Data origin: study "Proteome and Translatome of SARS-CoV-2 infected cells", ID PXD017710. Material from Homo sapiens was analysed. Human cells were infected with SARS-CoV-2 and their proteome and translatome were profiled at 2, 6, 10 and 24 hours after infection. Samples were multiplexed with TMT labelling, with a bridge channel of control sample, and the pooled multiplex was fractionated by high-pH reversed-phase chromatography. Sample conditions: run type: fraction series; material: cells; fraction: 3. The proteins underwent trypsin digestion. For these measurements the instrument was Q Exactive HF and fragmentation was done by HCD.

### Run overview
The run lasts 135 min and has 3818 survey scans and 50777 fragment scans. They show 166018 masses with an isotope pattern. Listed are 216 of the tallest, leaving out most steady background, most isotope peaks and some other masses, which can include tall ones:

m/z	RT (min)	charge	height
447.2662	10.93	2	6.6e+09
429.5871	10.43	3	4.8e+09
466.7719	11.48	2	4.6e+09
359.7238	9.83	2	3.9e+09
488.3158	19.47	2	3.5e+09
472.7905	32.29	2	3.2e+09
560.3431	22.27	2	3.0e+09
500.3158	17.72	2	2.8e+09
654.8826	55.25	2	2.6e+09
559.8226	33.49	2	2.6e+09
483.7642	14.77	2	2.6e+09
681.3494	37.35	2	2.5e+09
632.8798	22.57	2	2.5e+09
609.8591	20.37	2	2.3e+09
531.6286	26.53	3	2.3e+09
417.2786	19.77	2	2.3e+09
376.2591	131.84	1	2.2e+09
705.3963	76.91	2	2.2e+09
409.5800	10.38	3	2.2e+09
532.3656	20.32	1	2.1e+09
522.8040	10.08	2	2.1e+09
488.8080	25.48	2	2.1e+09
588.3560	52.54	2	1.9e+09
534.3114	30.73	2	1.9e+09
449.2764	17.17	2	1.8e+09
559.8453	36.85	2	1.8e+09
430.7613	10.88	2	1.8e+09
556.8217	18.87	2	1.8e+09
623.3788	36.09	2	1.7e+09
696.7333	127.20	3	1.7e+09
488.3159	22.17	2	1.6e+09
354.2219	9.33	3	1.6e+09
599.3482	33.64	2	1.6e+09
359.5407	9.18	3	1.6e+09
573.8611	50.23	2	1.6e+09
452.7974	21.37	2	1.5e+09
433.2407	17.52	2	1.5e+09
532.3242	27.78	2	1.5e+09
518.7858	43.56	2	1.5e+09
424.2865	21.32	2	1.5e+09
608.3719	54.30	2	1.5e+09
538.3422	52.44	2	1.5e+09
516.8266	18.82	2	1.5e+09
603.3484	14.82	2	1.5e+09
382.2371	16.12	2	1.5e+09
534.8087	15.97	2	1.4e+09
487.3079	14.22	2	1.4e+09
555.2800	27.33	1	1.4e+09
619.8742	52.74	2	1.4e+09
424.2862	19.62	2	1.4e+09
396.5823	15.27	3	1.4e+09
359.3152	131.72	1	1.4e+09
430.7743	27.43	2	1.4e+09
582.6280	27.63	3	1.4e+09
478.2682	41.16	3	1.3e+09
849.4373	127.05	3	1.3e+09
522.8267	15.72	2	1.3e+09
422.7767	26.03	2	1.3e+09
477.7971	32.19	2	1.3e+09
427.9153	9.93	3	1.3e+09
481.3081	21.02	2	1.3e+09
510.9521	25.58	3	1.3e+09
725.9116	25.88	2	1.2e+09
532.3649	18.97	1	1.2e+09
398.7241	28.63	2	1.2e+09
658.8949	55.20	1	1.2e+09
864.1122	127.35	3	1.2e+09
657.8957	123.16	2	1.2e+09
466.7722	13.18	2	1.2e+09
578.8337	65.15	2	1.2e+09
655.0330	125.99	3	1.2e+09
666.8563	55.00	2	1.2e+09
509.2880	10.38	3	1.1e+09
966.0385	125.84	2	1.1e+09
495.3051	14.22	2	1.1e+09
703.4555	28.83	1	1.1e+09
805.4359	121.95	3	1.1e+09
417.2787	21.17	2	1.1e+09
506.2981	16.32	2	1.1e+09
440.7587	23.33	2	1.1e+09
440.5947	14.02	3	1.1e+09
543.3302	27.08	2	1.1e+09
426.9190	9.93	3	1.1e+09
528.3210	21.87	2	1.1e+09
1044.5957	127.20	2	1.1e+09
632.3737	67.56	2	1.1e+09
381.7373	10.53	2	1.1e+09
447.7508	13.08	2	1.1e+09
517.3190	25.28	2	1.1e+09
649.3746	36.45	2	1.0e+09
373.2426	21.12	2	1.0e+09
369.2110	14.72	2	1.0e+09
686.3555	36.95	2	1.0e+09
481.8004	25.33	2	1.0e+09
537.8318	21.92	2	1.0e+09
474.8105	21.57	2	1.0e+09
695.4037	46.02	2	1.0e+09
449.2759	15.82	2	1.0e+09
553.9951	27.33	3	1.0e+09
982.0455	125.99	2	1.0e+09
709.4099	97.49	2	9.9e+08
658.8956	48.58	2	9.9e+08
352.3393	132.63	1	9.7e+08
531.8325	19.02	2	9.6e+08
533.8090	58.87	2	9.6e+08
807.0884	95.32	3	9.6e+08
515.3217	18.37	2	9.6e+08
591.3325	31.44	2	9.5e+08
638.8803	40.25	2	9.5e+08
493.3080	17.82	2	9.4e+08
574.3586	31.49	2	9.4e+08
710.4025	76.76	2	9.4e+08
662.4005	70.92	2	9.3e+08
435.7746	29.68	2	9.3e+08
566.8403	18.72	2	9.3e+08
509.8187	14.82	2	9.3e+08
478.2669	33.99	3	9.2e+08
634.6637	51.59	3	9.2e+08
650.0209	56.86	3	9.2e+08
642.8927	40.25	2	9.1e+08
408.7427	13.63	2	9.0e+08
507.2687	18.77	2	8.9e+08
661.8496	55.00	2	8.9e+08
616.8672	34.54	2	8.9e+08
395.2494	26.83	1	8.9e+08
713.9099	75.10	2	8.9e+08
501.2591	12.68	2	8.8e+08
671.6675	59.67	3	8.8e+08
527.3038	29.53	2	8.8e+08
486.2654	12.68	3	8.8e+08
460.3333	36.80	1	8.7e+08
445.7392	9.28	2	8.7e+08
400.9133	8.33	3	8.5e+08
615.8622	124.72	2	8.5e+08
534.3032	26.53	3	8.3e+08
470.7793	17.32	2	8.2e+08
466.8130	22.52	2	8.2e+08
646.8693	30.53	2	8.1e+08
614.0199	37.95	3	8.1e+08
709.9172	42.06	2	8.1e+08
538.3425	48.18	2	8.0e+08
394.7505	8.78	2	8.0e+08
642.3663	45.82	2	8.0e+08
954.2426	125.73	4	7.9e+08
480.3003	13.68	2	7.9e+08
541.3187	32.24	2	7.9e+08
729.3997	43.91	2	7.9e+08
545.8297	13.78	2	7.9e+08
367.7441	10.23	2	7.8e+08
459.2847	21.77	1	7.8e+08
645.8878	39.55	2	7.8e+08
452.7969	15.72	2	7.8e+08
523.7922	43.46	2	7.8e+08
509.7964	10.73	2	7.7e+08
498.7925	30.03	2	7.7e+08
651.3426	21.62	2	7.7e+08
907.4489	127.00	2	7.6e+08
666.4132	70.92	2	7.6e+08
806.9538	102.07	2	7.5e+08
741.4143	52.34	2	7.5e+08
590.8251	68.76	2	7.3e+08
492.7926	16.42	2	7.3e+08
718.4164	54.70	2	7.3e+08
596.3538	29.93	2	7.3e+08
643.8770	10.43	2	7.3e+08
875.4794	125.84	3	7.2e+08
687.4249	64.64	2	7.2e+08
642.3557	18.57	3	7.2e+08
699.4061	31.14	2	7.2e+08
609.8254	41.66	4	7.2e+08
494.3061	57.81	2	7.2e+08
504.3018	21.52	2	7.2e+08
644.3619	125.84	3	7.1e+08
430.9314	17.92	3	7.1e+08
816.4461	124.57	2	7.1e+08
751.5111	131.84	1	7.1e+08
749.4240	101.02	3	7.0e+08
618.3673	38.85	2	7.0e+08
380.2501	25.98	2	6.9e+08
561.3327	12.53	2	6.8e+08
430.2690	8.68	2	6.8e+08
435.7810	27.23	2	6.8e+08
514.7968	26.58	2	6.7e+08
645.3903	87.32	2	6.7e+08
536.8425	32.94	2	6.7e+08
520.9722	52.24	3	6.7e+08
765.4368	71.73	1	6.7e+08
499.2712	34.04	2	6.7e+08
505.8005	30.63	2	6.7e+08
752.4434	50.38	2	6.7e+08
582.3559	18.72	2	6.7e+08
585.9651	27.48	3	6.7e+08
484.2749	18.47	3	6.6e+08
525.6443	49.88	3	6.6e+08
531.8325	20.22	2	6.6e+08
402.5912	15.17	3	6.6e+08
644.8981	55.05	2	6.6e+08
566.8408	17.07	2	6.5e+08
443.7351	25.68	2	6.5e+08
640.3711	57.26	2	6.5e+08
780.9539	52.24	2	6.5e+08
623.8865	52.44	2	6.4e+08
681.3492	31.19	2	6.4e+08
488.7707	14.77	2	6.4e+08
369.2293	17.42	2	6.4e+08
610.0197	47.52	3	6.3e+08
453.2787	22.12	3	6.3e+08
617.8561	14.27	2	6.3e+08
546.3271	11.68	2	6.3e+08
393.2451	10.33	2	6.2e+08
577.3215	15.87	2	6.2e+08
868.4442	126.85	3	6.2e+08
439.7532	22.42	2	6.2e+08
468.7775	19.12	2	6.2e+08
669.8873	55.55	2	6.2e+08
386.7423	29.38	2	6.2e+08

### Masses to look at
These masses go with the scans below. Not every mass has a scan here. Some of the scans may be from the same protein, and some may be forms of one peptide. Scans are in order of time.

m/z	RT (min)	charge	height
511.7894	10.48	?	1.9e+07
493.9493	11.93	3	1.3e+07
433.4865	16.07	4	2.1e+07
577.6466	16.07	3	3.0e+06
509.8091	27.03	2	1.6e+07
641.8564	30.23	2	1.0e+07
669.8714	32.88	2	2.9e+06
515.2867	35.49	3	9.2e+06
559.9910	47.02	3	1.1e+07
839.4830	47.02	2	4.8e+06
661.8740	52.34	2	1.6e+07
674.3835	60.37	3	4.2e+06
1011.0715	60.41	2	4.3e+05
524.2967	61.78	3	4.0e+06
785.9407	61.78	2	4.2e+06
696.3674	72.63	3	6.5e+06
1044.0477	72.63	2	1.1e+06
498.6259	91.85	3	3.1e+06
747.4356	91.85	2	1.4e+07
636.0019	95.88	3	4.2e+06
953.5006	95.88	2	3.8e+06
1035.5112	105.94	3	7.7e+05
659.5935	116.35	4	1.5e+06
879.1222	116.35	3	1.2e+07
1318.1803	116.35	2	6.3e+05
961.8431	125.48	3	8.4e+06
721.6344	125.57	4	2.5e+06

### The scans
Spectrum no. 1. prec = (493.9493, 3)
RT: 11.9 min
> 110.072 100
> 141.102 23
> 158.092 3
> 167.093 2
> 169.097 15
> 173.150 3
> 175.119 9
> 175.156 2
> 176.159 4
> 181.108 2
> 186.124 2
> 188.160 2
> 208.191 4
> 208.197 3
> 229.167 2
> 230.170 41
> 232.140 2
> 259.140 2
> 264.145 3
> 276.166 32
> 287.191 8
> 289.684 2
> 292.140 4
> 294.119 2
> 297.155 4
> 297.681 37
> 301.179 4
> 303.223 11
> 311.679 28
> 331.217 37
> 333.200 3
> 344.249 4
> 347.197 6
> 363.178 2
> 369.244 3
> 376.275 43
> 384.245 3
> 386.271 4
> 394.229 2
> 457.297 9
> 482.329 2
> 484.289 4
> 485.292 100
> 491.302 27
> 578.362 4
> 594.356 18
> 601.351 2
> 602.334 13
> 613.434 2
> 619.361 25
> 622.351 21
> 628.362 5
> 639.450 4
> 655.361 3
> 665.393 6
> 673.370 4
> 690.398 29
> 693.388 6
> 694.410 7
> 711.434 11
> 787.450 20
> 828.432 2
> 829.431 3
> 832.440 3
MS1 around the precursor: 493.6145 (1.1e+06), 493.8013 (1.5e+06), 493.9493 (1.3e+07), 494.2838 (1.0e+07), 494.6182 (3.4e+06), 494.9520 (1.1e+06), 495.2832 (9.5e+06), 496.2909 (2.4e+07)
Ranked matches:
#1 (+229.16)-TPGHAPAQDK(+229.16) (prob. 99%)
Matched peaks: b3 = 485.292 | H immonium = 110.072 | y1 = 376.275 | cleaved tag = 230.170 | b1 = 331.217 | y4 = 690.398 | b4²⁺ = 311.679 | y2 = 491.302 | y3 = 619.361 | int(AP-CO) = 141.102 | b4 = 622.351 | y5 = 787.450 | a4 = 594.356 | int(AP) = 169.097 | y3-NH3 = 602.334 | a1 = 303.223 | a3 = 457.297 | b5 = 693.388 | b5²⁺ = 347.197 | a5 = 665.393 | int(PGH) = 292.140 | y3-H2O²⁺ = 301.179 | y4-NH3 = 673.370 | int(PAQ) = 297.155 | y3-H2O = 601.351 | int(PGHA) = 363.178 | y5²⁺ = 394.229

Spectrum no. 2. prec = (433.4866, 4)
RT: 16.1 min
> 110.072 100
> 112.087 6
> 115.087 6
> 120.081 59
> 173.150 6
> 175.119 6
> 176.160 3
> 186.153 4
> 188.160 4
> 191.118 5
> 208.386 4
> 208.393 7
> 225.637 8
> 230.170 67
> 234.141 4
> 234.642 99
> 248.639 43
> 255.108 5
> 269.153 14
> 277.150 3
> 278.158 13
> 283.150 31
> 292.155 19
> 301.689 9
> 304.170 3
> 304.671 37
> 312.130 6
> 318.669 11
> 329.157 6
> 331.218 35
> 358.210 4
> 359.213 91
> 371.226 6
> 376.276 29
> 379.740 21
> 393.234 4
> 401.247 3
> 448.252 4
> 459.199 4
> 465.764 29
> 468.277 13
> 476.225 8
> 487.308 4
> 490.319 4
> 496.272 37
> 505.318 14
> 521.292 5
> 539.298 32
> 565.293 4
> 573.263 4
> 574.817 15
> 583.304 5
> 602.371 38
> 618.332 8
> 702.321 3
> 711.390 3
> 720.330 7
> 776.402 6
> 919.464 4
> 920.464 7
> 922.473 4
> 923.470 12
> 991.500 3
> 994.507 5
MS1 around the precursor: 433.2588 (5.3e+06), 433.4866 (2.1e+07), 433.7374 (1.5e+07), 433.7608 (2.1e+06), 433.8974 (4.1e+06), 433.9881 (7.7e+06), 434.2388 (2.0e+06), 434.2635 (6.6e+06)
Ranked matches:
#1 (+229.16)-EHSAFGDRPEK(+229.16) (prob. 99%)
Matched peaks: H immonium = 110.072 | b1 = 359.213 | cleaved tag = 230.170 | F immonium = 120.081 | b2²⁺ = 248.639 | y3 = 602.371 | b2 = 496.272 | a1 = 331.218 | y7²⁺ = 539.298 | b3-H2O²⁺ = 283.150 | y1 = 376.276 | y6²⁺ = 465.764 | y4²⁺ = 379.740 | b3²⁺ = 292.155 | y8²⁺ = 574.817 | y2 = 505.318 | a2 = 468.277 | b4-H2O²⁺ = 318.669 | y3²⁺ = 301.689 | int(FGDR) = 476.225 | y9²⁺ = 618.332 | int(GDR) = 329.157 | R-NH3 immonium = 112.087 | y4-NH3²⁺ = 371.226 | b3 = 583.304 | y2-H2O = 487.308

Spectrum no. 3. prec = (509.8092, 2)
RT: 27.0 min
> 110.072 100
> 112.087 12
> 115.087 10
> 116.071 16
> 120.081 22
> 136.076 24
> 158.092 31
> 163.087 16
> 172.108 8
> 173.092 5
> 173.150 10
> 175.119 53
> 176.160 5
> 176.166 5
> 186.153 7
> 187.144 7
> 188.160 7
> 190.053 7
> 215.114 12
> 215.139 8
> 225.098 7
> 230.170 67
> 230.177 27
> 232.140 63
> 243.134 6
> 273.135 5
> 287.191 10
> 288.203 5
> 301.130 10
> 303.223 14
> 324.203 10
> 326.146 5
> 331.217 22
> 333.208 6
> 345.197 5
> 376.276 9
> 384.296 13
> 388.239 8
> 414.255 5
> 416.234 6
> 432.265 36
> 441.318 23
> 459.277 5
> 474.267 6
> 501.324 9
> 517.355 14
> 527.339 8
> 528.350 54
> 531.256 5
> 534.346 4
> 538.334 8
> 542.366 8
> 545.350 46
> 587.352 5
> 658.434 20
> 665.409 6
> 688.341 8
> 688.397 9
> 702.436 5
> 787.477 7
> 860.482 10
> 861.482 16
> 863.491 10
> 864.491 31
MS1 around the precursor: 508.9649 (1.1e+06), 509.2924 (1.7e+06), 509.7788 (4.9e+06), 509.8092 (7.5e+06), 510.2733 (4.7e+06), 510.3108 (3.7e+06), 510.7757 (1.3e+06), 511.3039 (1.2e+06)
Ranked matches:
#1 (+229.16)-TTIIEGR (prob. 99%)
Matched peaks: cleaved tag = 230.170 | y2 = 232.140 | y1 = 175.119 | b3 = 545.350 | b2 = 432.265 | y1-NH3 = 158.092 | b1 = 331.217 | b4 = 658.434 | a1 = 303.223 | a3 = 517.355 | R-NH3 immonium = 112.087 | y2-NH3 = 215.114 | y6 = 688.397 | b3-H2O = 527.339 | b5 = 787.477 | y4 = 474.267 | b2-H2O = 414.255 | y5 = 587.352

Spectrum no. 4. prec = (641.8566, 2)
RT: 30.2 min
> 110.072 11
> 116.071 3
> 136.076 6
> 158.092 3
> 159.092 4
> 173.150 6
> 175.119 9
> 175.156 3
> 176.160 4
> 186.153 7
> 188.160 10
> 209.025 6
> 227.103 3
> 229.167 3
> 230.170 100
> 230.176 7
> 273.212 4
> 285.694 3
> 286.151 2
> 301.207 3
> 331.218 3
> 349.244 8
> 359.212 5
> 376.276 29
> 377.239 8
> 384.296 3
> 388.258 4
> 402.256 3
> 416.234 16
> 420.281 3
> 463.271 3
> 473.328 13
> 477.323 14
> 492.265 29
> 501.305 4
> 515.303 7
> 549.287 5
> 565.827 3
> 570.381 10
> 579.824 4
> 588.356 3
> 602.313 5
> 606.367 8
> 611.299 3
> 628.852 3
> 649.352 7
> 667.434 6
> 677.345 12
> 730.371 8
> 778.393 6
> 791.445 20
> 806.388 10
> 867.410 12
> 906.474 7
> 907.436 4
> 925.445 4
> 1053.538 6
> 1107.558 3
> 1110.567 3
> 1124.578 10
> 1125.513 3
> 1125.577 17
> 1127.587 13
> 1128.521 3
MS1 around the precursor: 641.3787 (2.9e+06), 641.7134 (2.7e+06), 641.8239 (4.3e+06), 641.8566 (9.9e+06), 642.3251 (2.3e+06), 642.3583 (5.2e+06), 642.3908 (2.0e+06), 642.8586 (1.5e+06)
Ranked matches:
#1 (+229.16)-FDGQETK(+229.16) (prob. 99%)
Matched peaks: cleaved tag = 230.170 | y1 = 376.276 | b2 = 492.265 | y5 = 791.445 | y2 = 477.323 | b4 = 677.345 | b5 = 806.388 | a1 = 349.244 | b1 = 377.239 | y3 = 606.367 | a4 = 649.352 | y6 = 906.474 | a5 = 778.393 | b3 = 549.287 | b6 = 907.436 | y3-H2O = 588.356

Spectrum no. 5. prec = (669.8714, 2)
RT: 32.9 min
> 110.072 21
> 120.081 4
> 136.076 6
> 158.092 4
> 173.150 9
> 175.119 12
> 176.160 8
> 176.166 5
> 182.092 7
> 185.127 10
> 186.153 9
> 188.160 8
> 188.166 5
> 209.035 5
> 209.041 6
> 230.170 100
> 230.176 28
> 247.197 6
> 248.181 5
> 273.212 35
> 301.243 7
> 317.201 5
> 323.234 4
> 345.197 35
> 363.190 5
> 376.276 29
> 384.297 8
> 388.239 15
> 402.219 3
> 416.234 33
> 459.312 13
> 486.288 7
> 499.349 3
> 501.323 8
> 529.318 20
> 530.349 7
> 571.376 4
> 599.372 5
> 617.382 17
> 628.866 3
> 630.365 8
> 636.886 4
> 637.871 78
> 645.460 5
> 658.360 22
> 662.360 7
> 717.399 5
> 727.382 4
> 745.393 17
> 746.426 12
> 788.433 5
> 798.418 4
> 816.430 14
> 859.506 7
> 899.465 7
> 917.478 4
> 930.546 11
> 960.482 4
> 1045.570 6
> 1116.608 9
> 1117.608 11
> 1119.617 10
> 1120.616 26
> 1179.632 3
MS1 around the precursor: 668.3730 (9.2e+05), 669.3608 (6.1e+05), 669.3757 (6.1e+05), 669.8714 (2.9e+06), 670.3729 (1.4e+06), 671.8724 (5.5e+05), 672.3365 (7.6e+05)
Ranked matches:
#1 (+229.16)-DALESAM(+15.99)K(+229.16) (prob. 99%)
Matched peaks: cleaved tag = 230.170 | p-CH4SO²⁺ = 637.871 | b1 = 345.197 | b2 = 416.234 | y1 = 376.276 | b4 = 658.360 | b3 = 529.318 | b5 = 745.393 | y4-CH4SO = 617.382 | a2 = 388.239 | b6 = 816.430 | y2-CH4SO = 459.312 | y5-CH4SO = 746.426 | y7-CH4SO = 930.546 | a4 = 630.365 | a3 = 501.323 | y3-CH4SO = 530.349 | y6-CH4SO = 859.506 | b7-CH4SO = 899.465 | a5 = 717.399 | a1 = 317.201 | a6 = 788.433 | b5-H2O = 727.382 | b6-H2O = 798.418

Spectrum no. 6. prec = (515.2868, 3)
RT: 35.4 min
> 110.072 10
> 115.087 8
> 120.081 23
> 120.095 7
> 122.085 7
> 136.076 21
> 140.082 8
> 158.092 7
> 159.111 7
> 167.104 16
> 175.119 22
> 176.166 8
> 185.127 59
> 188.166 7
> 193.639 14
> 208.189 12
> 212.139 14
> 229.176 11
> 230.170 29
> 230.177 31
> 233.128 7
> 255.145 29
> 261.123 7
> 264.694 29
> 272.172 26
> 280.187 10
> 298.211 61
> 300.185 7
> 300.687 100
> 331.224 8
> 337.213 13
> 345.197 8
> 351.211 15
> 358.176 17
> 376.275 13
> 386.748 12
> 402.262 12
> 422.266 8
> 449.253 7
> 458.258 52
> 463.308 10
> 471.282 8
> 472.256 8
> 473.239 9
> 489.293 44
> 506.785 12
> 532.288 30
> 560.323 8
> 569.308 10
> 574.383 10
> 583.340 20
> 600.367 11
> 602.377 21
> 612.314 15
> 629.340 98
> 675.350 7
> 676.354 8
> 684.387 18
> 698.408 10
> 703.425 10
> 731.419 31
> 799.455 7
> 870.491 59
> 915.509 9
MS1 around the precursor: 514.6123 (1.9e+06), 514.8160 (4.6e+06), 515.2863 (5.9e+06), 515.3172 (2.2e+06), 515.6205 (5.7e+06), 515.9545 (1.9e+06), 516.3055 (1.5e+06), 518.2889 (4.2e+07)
Ranked matches:
#1 (+229.16)-RVDTVDPPYPR (prob. 99%)
Matched peaks: b3²⁺ = 300.687 | y5 = 629.340 | b6²⁺ = 458.258 | y4 = 532.288 | y2-NH3 = 255.145 | cleaved tag = 230.170 | y2 = 272.172 | y1 = 175.119 | Y immonium = 136.076 | b3-NH3 = 583.340 | b4-NH3 = 684.387 | int(PPY) = 358.176 | b4²⁺ = 351.211 | y5-NH3 = 612.314 | b1²⁺ = 193.639 | b7²⁺ = 506.785 | b3 = 600.367 | b6 = 915.509 | int(PY-CO) = 233.128 | y1-NH3 = 158.092 | int(PY) = 261.123 | b6-H2O²⁺ = 449.253

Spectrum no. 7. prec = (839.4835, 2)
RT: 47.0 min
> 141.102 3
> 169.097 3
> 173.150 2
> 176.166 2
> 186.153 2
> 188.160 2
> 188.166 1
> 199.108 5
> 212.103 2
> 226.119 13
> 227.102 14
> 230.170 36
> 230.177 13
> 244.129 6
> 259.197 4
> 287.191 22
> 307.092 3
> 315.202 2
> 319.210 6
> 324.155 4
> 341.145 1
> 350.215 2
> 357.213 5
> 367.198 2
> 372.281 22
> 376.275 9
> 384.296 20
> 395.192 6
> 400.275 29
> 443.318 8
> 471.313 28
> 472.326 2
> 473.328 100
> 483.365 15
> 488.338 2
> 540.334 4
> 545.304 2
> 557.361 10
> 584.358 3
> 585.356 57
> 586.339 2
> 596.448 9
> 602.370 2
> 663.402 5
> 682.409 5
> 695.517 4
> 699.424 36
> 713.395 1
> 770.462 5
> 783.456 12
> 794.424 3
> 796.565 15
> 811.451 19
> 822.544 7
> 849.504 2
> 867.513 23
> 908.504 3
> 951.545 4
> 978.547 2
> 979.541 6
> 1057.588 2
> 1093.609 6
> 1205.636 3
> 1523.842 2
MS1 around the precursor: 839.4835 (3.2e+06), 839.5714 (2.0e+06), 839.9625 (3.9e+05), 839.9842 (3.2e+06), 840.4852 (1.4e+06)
Ranked matches:
#1 (+229.16)-GLANPEPAPEPK(+229.16) (prob. 99%)
Matched peaks: y2 = 473.328 | b4 = 585.356 | y4 = 699.424 | cleaved tag = 230.170 | b2 = 400.275 | b3 = 471.313 | y6 = 867.513 | a2 = 372.281 | b1 = 287.191 | b6 = 811.451 | int(PE) = 227.102 | a6 = 783.456 | a4 = 557.361 | y1 = 376.275 | a3 = 443.318 | y8 = 1093.609 | int(PEPA) = 395.192 | b8 = 979.541 | b5 = 682.409 | int(PE-CO) = 199.108 | y5 = 770.462 | a8 = 951.545 | a1 = 259.197 | int(PEP) = 324.155 | y3-H2O = 584.358 | b6-NH3 = 794.424 | b7 = 908.504 | int(PA) = 169.097 | b10 = 1205.636 | int(PA-CO) = 141.102 | y3 = 602.370 | y7-H2O = 978.547 | int(NP) = 212.103 | y6-H2O = 849.504 | int(NPE) = 341.145

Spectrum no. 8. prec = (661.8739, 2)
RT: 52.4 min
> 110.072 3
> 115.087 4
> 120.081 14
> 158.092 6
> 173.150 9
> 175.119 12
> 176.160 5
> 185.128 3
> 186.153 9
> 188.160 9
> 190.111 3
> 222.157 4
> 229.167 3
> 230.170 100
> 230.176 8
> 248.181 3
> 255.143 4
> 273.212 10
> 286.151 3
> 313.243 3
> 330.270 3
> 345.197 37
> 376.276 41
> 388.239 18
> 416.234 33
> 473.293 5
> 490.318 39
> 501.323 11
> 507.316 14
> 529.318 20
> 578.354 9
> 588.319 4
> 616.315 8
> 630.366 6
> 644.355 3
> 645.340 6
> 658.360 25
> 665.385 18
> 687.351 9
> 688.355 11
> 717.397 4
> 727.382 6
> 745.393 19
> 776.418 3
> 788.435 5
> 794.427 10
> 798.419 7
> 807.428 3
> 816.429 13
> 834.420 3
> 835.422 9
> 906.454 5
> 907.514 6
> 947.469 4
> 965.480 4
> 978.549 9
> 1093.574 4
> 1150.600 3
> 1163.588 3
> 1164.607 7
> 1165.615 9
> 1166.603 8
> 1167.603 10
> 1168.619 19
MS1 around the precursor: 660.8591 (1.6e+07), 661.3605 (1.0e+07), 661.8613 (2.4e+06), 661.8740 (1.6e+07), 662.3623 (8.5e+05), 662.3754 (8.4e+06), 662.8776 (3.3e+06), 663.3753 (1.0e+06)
Relative to scan 5, this peptide measures about 15.99 Da lighter. The peaks in common include that scan's b1, b2, b3, b4, b5, b6 and y1.
Ranked matches:
#1 (+229.16)-DALESAMK(+229.16) (prob. 99%)
Matched peaks: cleaved tag = 230.170 | y1 = 376.276 | b1 = 345.197 | b2 = 416.234 | b4 = 658.360 | b3 = 529.318 | b5 = 745.393 | y4 = 665.385 | a2 = 388.239 | y2 = 507.316 | b6 = 816.429 | a3 = 501.323 | y5 = 794.427 | y7 = 978.549 | y3 = 578.354 | b6-H2O = 798.419 | b5-H2O = 727.382 | a4 = 630.366 | y6 = 907.514 | a6 = 788.435 | b7 = 947.469 | a5 = 717.397 | int(AL) = 185.128 | y5-H2O = 776.418

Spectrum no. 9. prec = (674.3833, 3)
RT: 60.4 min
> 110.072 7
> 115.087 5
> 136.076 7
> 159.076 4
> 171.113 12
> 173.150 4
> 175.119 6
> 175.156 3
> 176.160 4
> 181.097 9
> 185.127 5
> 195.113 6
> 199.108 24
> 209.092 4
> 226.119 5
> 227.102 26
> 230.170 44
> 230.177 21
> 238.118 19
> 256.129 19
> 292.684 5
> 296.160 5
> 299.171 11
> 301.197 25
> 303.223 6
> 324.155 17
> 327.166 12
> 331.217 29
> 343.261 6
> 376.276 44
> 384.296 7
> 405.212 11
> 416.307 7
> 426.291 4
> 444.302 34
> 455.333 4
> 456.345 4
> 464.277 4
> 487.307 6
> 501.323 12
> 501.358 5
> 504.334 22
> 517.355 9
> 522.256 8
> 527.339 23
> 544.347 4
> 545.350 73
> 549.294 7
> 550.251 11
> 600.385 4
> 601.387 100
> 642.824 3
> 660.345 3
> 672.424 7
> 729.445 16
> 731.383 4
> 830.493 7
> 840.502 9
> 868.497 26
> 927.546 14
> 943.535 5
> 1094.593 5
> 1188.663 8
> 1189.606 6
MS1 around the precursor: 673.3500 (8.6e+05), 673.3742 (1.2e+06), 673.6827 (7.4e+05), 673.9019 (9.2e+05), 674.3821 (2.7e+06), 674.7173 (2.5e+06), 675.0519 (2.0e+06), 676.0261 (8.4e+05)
Ranked matches:
#1 (+229.16)-TITPPEPEPTGAPQK(+229.16) (prob. 99%)
Matched peaks: y3 = 601.387 | b3 = 545.350 | cleaved tag = 230.170 | y1 = 376.276 | b2 = 444.302 | b1 = 331.217 | b6 = 868.497 | int(PE) = 227.102 | y3²⁺ = 301.197 | int(TP) = 199.108 | b3-H2O = 527.339 | y2 = 504.334 | int(PTG) = 256.129 | int(PTG-H2O) = 238.118 | int(PPE) = 324.155 | y5 = 729.445 | y7 = 927.546 | int(TP-CO) = 171.113 | int(PTGA) = 327.166 | int(PPEPE) = 550.251 | a6 = 840.502 | a3 = 517.355 | int(TP-H2O) = 181.097 | a2 = 416.307 | y6 = 830.493 | y4 = 672.424 | y2-NH3 = 487.307 | int(PP) = 195.113 | a1 = 303.223 | b8 = 1094.593 | int(PQ) = 226.119 | int(TPP) = 296.160 | y3-NH3²⁺ = 292.684 | b2-H2O = 426.291 | int(PE-H2O) = 209.092 | int(TG) = 159.076 | y7²⁺ = 464.277

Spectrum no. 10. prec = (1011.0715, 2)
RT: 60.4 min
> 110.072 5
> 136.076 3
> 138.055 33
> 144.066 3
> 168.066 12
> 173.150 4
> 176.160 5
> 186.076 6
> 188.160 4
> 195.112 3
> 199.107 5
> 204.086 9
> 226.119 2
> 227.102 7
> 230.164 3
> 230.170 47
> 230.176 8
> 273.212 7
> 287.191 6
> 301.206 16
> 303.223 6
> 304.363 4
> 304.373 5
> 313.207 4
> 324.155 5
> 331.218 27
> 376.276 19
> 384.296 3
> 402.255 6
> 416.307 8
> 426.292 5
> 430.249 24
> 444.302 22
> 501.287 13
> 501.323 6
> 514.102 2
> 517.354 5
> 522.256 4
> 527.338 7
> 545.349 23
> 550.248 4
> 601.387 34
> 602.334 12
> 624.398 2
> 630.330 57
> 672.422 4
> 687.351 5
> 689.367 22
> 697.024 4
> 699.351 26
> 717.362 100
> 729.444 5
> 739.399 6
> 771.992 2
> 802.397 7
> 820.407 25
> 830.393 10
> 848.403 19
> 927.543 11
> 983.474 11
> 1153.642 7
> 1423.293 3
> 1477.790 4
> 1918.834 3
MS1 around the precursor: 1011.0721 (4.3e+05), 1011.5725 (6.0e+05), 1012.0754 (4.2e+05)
The same neutral mass as scan 9, in a different charge state and at about the same time. The peaks in common include that scan's b1, b2, b3, y1, y3, y4, y5 and y7.
Ranked matches:
#1 (+229.16)-TITPPEPEPTGAPQK(+229.16) (prob. 99%)
Matched peaks: cleaved tag = 230.170 | y3 = 601.387 | b1 = 331.218 | b3 = 545.349 | b2 = 444.302 | y1 = 376.276 | y7 = 927.543 | a2 = 416.307 | y9 = 1153.642 | b3-H2O = 527.338 | a1 = 303.223 | a3 = 517.354 | y5 = 729.444 | b2-H2O = 426.292 | int(PPE) = 324.155 | y4 = 672.422 | int(PPEPE) = 550.248 | int(GAP) = 226.119 | b4-H2O = 624.398

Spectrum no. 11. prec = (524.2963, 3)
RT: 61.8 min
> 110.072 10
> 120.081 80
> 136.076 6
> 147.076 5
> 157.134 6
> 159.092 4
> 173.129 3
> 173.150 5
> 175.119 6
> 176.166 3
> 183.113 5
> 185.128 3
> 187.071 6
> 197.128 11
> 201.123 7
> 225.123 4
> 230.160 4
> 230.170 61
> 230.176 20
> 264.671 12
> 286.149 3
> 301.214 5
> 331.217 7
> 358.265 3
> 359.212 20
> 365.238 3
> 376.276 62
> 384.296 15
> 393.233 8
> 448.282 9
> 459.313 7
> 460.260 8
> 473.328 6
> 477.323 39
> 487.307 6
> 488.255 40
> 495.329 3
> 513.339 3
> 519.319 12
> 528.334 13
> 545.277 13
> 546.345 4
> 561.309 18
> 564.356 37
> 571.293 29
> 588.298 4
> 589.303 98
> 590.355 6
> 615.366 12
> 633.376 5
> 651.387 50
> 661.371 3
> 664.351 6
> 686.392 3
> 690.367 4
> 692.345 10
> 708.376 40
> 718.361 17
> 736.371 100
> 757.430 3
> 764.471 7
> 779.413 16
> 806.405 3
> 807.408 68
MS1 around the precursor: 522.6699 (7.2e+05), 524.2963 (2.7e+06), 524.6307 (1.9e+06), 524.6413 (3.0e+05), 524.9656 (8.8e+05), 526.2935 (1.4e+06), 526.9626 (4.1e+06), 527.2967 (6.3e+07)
Ranked matches:
#1 (+229.16)-EETFALSSTK(+229.16) (prob. 99%)
Matched peaks: b4 = 736.371 | b3 = 589.303 | F immonium = 120.081 | b5 = 807.408 | y1 = 376.276 | cleaved tag = 230.170 | y4 = 651.387 | b2 = 488.255 | a4 = 708.376 | y2 = 477.323 | y3 = 564.356 | b3-H2O = 571.293 | b1 = 359.212 | a3 = 561.309 | b4-H2O = 718.361 | a5 = 779.413 | a2 = 460.260 | a1 = 331.217 | int(LS) = 201.123 | y5 = 764.471 | y2-H2O = 459.313 | int(AL-CO) = 157.134 | y4-H2O = 633.376 | int(LS-H2O) = 183.113 | y3-H2O = 546.345 | y2-H2O²⁺ = 230.160 | int(LS-CO) = 173.129 | y1-H2O = 358.265 | int(AL) = 185.128

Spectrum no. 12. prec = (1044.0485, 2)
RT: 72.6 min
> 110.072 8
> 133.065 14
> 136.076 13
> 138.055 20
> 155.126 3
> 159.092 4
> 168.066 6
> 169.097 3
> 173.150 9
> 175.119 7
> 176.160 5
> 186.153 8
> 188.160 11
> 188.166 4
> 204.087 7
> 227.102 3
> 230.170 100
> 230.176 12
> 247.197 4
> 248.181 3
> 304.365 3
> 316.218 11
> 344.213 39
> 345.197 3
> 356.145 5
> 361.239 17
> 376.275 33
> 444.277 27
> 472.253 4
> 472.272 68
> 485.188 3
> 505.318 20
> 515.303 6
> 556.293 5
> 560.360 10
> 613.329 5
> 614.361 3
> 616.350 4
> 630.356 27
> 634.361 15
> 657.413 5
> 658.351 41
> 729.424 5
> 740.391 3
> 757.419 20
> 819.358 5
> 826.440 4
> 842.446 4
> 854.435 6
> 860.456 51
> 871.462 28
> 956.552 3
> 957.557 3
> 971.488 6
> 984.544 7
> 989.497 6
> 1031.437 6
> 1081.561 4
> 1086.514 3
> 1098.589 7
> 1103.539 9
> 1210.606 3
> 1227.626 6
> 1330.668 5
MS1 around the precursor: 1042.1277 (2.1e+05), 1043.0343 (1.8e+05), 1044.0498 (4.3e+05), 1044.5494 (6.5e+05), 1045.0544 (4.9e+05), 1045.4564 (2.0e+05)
Ranked matches:
#1 (+229.16)-NQWVNLNEPEEEK(+229.16) (prob. 99%)
Matched peaks: cleaved tag = 230.170 | b2 = 472.272 | y5 = 860.456 | b3 = 658.351 | b1 = 344.213 | y1 = 376.275 | b5 = 871.462 | a3 = 630.356 | a2 = 444.277 | b4 = 757.419 | y2 = 505.318 | y3 = 634.361 | a1 = 316.218 | y7 = 1103.539 | b7 = 1098.589 | b6 = 984.544 | b5-NH3 = 854.435 | y6 = 989.497 | y6-H2O = 971.488 | b8 = 1227.626 | int(EPE) = 356.145 | y9 = 1330.668 | a4 = 729.424 | y5-H2O = 842.446 | W immonium = 159.092 | b7-NH3 = 1081.561 | y3-H2O = 616.350 | y7-NH3 = 1086.514 | a6 M+1 = 957.557 | int(EP) = 227.102 | b8-NH3 = 1210.606 | int(EPEE) = 485.188 | b4-NH3 = 740.391 | a6 = 956.552

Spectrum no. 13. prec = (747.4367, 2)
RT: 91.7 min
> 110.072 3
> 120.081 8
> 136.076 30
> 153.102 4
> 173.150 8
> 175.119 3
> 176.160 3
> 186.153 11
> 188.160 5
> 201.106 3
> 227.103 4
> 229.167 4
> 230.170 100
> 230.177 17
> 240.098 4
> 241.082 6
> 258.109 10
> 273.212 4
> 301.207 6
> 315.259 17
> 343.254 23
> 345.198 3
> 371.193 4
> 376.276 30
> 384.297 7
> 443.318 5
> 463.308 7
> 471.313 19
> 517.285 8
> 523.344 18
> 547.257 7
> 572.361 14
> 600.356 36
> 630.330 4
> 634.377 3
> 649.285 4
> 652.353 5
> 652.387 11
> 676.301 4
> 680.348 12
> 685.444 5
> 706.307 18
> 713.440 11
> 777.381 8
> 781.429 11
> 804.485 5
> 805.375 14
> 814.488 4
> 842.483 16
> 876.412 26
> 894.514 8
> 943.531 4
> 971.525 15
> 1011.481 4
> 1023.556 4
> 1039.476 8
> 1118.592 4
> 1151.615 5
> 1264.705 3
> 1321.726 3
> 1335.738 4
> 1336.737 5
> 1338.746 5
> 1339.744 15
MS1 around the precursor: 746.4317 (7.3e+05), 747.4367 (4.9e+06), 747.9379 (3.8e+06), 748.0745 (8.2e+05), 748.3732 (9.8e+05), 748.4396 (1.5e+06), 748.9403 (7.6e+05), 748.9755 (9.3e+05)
Ranked matches:
#1 (+229.16)-LQEIEEFK(+229.16) (prob. 99%)
Matched peaks: cleaved tag = 230.170 | b3 = 600.356 | y1 = 376.276 | b1 = 343.254 | b2 = 471.313 | y2 = 523.344 | a1 = 315.259 | b5 = 842.483 | b6 = 971.525 | a3 = 572.361 | y3 = 652.387 | b4 = 713.440 | y4 = 781.429 | y5 = 894.514 | F immonium = 120.081 | a2 = 443.318 | a4 = 685.444 | y7 = 1151.615 | a5 = 814.488 | y6 = 1023.556 | int(QEI) = 371.193 | a6 = 943.531 | b7 = 1118.592 | y3-H2O = 634.377

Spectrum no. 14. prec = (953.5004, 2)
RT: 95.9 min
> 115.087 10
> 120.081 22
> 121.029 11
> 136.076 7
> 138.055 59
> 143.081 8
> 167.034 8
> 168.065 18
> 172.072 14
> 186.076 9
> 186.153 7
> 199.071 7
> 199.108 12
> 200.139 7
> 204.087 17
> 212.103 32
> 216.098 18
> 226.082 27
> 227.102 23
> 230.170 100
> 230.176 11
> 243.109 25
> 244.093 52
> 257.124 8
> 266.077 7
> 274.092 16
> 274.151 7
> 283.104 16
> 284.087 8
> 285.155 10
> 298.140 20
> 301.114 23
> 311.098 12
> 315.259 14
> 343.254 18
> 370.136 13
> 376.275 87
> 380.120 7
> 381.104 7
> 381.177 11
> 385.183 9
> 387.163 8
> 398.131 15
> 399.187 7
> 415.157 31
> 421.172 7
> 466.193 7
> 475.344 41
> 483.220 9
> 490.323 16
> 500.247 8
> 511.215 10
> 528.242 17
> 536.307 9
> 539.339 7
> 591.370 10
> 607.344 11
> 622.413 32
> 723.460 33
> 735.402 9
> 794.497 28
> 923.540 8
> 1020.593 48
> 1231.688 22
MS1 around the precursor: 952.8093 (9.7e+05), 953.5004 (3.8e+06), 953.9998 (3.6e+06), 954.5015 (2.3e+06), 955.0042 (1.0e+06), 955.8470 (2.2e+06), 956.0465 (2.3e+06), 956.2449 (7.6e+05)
Ranked matches:
#1 (+229.16)-LFTPEEYEEYK(+229.16) (prob. 95%)
Matched peaks: cleaved tag = 230.170 | y1 = 376.275 | F immonium = 120.081 | b1 = 343.254 | b2 = 490.323 | a1 = 315.259 | b3 = 591.370 | Y immonium = 136.076 | y2 = 539.339

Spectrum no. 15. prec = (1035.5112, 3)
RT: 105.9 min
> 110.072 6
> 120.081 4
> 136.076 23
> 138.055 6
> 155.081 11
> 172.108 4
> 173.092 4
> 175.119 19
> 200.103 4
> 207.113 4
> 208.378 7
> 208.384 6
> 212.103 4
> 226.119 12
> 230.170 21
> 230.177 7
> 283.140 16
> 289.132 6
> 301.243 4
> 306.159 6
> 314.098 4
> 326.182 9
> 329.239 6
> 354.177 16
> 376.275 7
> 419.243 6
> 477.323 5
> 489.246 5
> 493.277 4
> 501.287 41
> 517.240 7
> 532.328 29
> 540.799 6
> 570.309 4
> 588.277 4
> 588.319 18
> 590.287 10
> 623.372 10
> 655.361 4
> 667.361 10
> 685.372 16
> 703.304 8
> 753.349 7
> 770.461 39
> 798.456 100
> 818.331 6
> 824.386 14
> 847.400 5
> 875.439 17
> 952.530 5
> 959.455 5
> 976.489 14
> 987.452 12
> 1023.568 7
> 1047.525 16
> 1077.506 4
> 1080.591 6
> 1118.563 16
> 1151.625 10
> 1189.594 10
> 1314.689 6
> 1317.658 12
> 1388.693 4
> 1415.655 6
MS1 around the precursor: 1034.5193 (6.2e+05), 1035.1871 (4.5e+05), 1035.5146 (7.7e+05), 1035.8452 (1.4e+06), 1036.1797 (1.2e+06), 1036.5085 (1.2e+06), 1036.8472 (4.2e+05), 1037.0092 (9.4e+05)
Ranked matches:
#1 (+229.16)-VGDSPIPGAGAYADDTAGAAAATGNGDILMR (prob. 99%)
Matched peaks: b6 = 798.456 | b3 = 501.287 | a6 = 770.461 | y4 = 532.328 | Y immonium = 136.076 | cleaved tag = 230.170 | y1 = 175.119 | b4 = 588.319 | y8 = 875.439 | int(PGAG) = 283.140 | int(PGAGA) = 354.177 | b5 = 685.372 | y11 = 1118.563 | y10 = 1047.525 | y9 = 976.489 | int(PGA) = 226.119 | y14 = 1317.658 | int(PG) = 155.081 | b11 = 1151.625 | b5-H2O = 667.361 | y12 = 1189.594 | b9 = 1023.568 | int(PGAGAY) = 517.240 | b12 = 1314.689 | y2-NH3 = 289.132 | b1 = 329.239 | y2 = 306.159 | b10 = 1080.591 | y3 = 419.243 | b8 = 952.530 | y9-NH3 = 959.455 | a1 = 301.243 | int(PIPGAG) = 493.277 | y15 = 1388.693 | int(AGA) = 200.103 | int(TA) = 173.092 | b4-H2O = 570.309

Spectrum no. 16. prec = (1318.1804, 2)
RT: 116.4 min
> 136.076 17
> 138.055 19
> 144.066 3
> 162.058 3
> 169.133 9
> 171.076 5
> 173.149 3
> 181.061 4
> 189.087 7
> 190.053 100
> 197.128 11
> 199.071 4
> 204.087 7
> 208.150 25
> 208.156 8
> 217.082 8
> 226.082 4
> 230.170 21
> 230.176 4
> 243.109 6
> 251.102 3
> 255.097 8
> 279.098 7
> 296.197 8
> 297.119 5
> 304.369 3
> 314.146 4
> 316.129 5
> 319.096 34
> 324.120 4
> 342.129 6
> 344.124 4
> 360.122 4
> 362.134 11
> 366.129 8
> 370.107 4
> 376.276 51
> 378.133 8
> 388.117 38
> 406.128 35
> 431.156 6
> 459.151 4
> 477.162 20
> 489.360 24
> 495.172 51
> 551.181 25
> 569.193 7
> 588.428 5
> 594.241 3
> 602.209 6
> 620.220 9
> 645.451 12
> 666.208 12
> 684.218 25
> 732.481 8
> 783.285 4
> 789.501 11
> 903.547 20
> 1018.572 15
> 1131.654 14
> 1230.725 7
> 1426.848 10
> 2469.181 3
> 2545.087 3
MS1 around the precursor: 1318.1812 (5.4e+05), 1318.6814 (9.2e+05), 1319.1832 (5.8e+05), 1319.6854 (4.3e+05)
Ranked matches:
#1 (+42.01)-M(+15.99)ESYDVIANQPVVIDNGSGVIK(+229.16) (prob. 99%)
Matched peaks: b1 = 190.053 | int(ESYD) = 495.172 | y1 = 376.276 | b3-H2O = 388.117 | b3 = 406.128 | b2 = 319.096 | b4-H2O = 551.181 | b5 = 684.218 | y2 = 489.360 | cleaved tag = 230.170 | y7 = 903.547 | Y immonium = 136.076 | y8 = 1018.572 | y9 = 1131.654 | b5-H2O = 666.208 | y4 = 645.451 | int(PV) = 197.128 | y6 = 789.501 | y12 = 1426.848 | int(PV-CO) = 169.133 | b5-CH4SO = 620.220 | y5 = 732.481 | int(ES) = 217.082 | int(PVV) = 296.197 | b2-CH4SO = 255.097 | a3 = 378.133 | int(SYD) = 366.129 | b4 = 569.193 | int(YD) = 279.098 | int(ES-CO) = 189.087 | y10 = 1230.725 | int(NQ) = 243.109 | b3-CH4SO = 342.129 | y3 = 588.428 | int(ANQ) = 314.146 | b6 = 783.285 | int(ES-H2O) = 199.071 | int(SY) = 251.102 | a1 = 162.058

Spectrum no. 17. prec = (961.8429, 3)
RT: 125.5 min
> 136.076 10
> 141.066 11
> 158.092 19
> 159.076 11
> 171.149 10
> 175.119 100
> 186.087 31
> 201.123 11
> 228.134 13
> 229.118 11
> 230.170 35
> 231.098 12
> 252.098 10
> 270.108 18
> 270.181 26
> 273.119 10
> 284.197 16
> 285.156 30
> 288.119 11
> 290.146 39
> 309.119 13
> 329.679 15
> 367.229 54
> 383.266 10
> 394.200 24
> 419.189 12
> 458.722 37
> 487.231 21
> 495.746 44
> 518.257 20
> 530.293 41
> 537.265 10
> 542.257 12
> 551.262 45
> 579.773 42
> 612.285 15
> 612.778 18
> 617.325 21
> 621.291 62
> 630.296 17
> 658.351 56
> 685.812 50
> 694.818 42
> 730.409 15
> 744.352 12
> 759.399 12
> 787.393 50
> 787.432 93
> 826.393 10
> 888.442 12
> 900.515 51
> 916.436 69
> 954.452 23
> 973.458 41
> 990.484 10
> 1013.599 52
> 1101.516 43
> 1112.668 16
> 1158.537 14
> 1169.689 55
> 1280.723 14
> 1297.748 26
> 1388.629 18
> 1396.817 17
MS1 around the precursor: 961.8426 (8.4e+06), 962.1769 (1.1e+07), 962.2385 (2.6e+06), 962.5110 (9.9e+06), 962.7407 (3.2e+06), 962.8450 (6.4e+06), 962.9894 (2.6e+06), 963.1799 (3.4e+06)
Ranked matches:
#1 (+229.16)-HYQEEGQGTEVVQGVLLGLVVEDR (prob. 99%)
Matched peaks: y1 = 175.119 | y7 = 787.432 | b5 = 916.436 | b9-H2O²⁺ = 621.291 | b3 = 658.351 | y11 = 1169.689 | b1 = 367.229 | y9 = 1013.599 | y8 = 900.515 | b4 = 787.393 | b10-H2O²⁺ = 685.812 | b7²⁺ = 551.262 | b7 = 1101.516 | b10²⁺ = 694.818 | b8²⁺ = 579.773 | b6 = 973.458 | b2 = 530.293 | y2 = 290.146 | b5²⁺ = 458.722 | cleaved tag = 230.170 | int(GQ) = 186.087 | int(VQG) = 285.156 | y12 = 1297.748 | int(GVL) = 270.181 | b4²⁺ = 394.200 | b6²⁺ = 487.231 | y5 = 617.325 | y4 = 518.257 | y1-NH3 = 158.092 | int(GTE-H2O) = 270.108 | b10 = 1388.629 | y13 = 1396.817 | b9²⁺ = 630.296 | int(LLG) = 284.197 | y10 = 1112.668 | y6 = 730.409 | b3²⁺ = 329.679 | y12-NH3 = 1280.723 | b8 = 1158.537 | int(VQ) = 228.134 | y3 = 419.189 | a4 = 759.399 | a5 = 888.442 | b11²⁺ = 744.352 | int(TE) = 231.098 | b7-H2O²⁺ = 542.257 | int(GT-H2O) = 141.066 | int(GT) = 159.076 | int(EV-CO) = 201.123 | int(GTE) = 288.119 | int(EV) = 229.118 | int(GVLL) = 383.266 | Y immonium = 136.076 | y2-NH3 = 273.119

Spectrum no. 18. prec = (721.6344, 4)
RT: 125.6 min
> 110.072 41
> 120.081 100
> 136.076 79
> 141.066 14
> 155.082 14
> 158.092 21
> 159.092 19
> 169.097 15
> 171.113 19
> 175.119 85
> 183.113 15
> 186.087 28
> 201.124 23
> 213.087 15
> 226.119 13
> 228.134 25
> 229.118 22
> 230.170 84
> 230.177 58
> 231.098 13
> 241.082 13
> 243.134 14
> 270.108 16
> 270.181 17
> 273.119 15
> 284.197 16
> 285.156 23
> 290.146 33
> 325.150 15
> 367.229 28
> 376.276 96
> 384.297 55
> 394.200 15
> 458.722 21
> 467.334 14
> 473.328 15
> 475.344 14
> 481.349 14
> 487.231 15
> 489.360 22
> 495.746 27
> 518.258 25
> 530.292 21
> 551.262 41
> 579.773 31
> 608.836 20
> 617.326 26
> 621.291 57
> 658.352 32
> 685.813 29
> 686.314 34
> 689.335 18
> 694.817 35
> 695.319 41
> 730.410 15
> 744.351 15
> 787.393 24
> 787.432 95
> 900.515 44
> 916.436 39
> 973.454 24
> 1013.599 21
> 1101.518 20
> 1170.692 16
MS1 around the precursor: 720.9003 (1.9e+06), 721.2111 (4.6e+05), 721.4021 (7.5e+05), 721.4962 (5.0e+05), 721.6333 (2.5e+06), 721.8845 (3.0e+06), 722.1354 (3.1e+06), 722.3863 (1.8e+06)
Same neutral mass as scan 17, in a different charge state and at about the same time. The peaks in common include scan 17's y1, y2, y4, y5, y6, y7, y8 and y9.
Ranked matches:
#1 (+229.16)-HYQEEGQGTEVVQGVLLGLVVEDR (prob. 99%)
Matched peaks: y7 = 787.432 | y1 = 175.119 | cleaved tag = 230.170 | Y immonium = 136.076 | b9-H2O²⁺ = 621.291 | y8 = 900.515 | b10²⁺ M+1 = 695.319 | H immonium = 110.072 | b7²⁺ = 551.262 | b5 = 916.436 | b10²⁺ = 694.817 | b10-H2O²⁺ M+1 = 686.314 | y2 = 290.146 | b3 = 658.352 | b8²⁺ = 579.773 | b10-H2O²⁺ = 685.813 | b1 = 367.229 | int(GQ) = 186.087 | y5 = 617.326 | y4 = 518.258 | int(VQ) = 228.134 | b4 = 787.393 | b6 = 973.454 | int(VQG) = 285.156 | int(EV-CO) = 201.124 | int(EV) = 229.118 | y1-NH3 = 158.092 | b2 = 530.292 | b5²⁺ = 458.722 | y9 = 1013.599 | b7 = 1101.518 | int(LG) = 171.113 | int(GVL) = 270.181 | int(LLG) = 284.197 | y6 = 730.410 | b4²⁺ = 394.200 | b11²⁺ = 744.351 | b6²⁺ = 487.231 | int(TE-H2O) = 213.087 | y2-NH3 = 273.119 | int(TE) = 231.098

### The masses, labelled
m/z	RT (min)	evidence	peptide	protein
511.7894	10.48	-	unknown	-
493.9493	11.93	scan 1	(+229.16)-TPGHAPAQDK(+229.16)	BCAS1
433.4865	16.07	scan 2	(+229.16)-EHSAFGDRPEK(+229.16)	SEC16A
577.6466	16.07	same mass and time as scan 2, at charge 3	(+229.16)-EHSAFGDRPEK(+229.16)	SEC16A
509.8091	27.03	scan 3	(+229.16)-TTIIEGR	MRPS18A
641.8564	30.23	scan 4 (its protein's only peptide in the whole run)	(+229.16)-FDGQETK(+229.16)	ERI1 (rests on one peptide)
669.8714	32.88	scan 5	(+229.16)-DALESAM(+15.99)K(+229.16)	SEC16A
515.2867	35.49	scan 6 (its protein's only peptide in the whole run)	(+229.16)-RVDTVDPPYPR	VTN (rests on one peptide)
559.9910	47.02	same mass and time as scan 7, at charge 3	(+229.16)-GLANPEPAPEPK(+229.16)	SEC16A
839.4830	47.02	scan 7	(+229.16)-GLANPEPAPEPK(+229.16)	SEC16A
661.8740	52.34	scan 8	(+229.16)-DALESAMK(+229.16)	SEC16A
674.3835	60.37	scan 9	(+229.16)-TITPPEPEPTGAPQK(+229.16)	BCAS1
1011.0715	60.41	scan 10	(+229.16)-TITPPEPEPTGAPQK(+229.16)	BCAS1
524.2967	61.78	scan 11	(+229.16)-EETFALSSTK(+229.16)	COPG2
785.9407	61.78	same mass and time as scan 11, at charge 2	(+229.16)-EETFALSSTK(+229.16)	COPG2
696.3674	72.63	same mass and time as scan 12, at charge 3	(+229.16)-NQWVNLNEPEEEK(+229.16)	SEC16A
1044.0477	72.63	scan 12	(+229.16)-NQWVNLNEPEEEK(+229.16)	SEC16A
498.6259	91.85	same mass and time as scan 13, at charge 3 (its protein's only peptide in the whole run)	(+229.16)-LQEIEEFK(+229.16)	PET100 (rests on one peptide)
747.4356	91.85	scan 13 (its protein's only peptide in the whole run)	(+229.16)-LQEIEEFK(+229.16)	PET100 (rests on one peptide)
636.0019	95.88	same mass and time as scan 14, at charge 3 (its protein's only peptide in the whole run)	(+229.16)-LFTPEEYEEYK(+229.16)	FAM221A (rests on one peptide)
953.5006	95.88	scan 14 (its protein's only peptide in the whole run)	(+229.16)-LFTPEEYEEYK(+229.16)	FAM221A (rests on one peptide)
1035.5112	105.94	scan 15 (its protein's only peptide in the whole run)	(+229.16)-VGDSPIPGAGAYADDTAGAAAATGNGDILMR	AGA (rests on one peptide)
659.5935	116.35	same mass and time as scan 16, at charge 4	(+42.01)-M(+15.99)ESYDVIANQPVVIDNGSGVIK(+229.16)	ACTR1A
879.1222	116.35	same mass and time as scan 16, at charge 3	(+42.01)-M(+15.99)ESYDVIANQPVVIDNGSGVIK(+229.16)	ACTR1A
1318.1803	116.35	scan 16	(+42.01)-M(+15.99)ESYDVIANQPVVIDNGSGVIK(+229.16)	ACTR1A
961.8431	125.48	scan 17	(+229.16)-HYQEEGQGTEVVQGVLLGLVVEDR	EIF3H
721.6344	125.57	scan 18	(+229.16)-HYQEEGQGTEVVQGVLLGLVVEDR	EIF3H

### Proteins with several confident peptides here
- Scans 1, 9 and 10: 2 peptides of Breast carcinoma-amplified sequence 1 (BCAS1, O75363). These scans cover residues 153-162 and 480-494 of its 584 residues.
- Scans 2, 5, 7, 8 and 12: 4 peptides of Protein transport protein Sec16A (SEC16A, O15027). These scans cover residues 1303-1313, 1632-1639, 2138-2150 and 2253-2264 of its 2357 residues.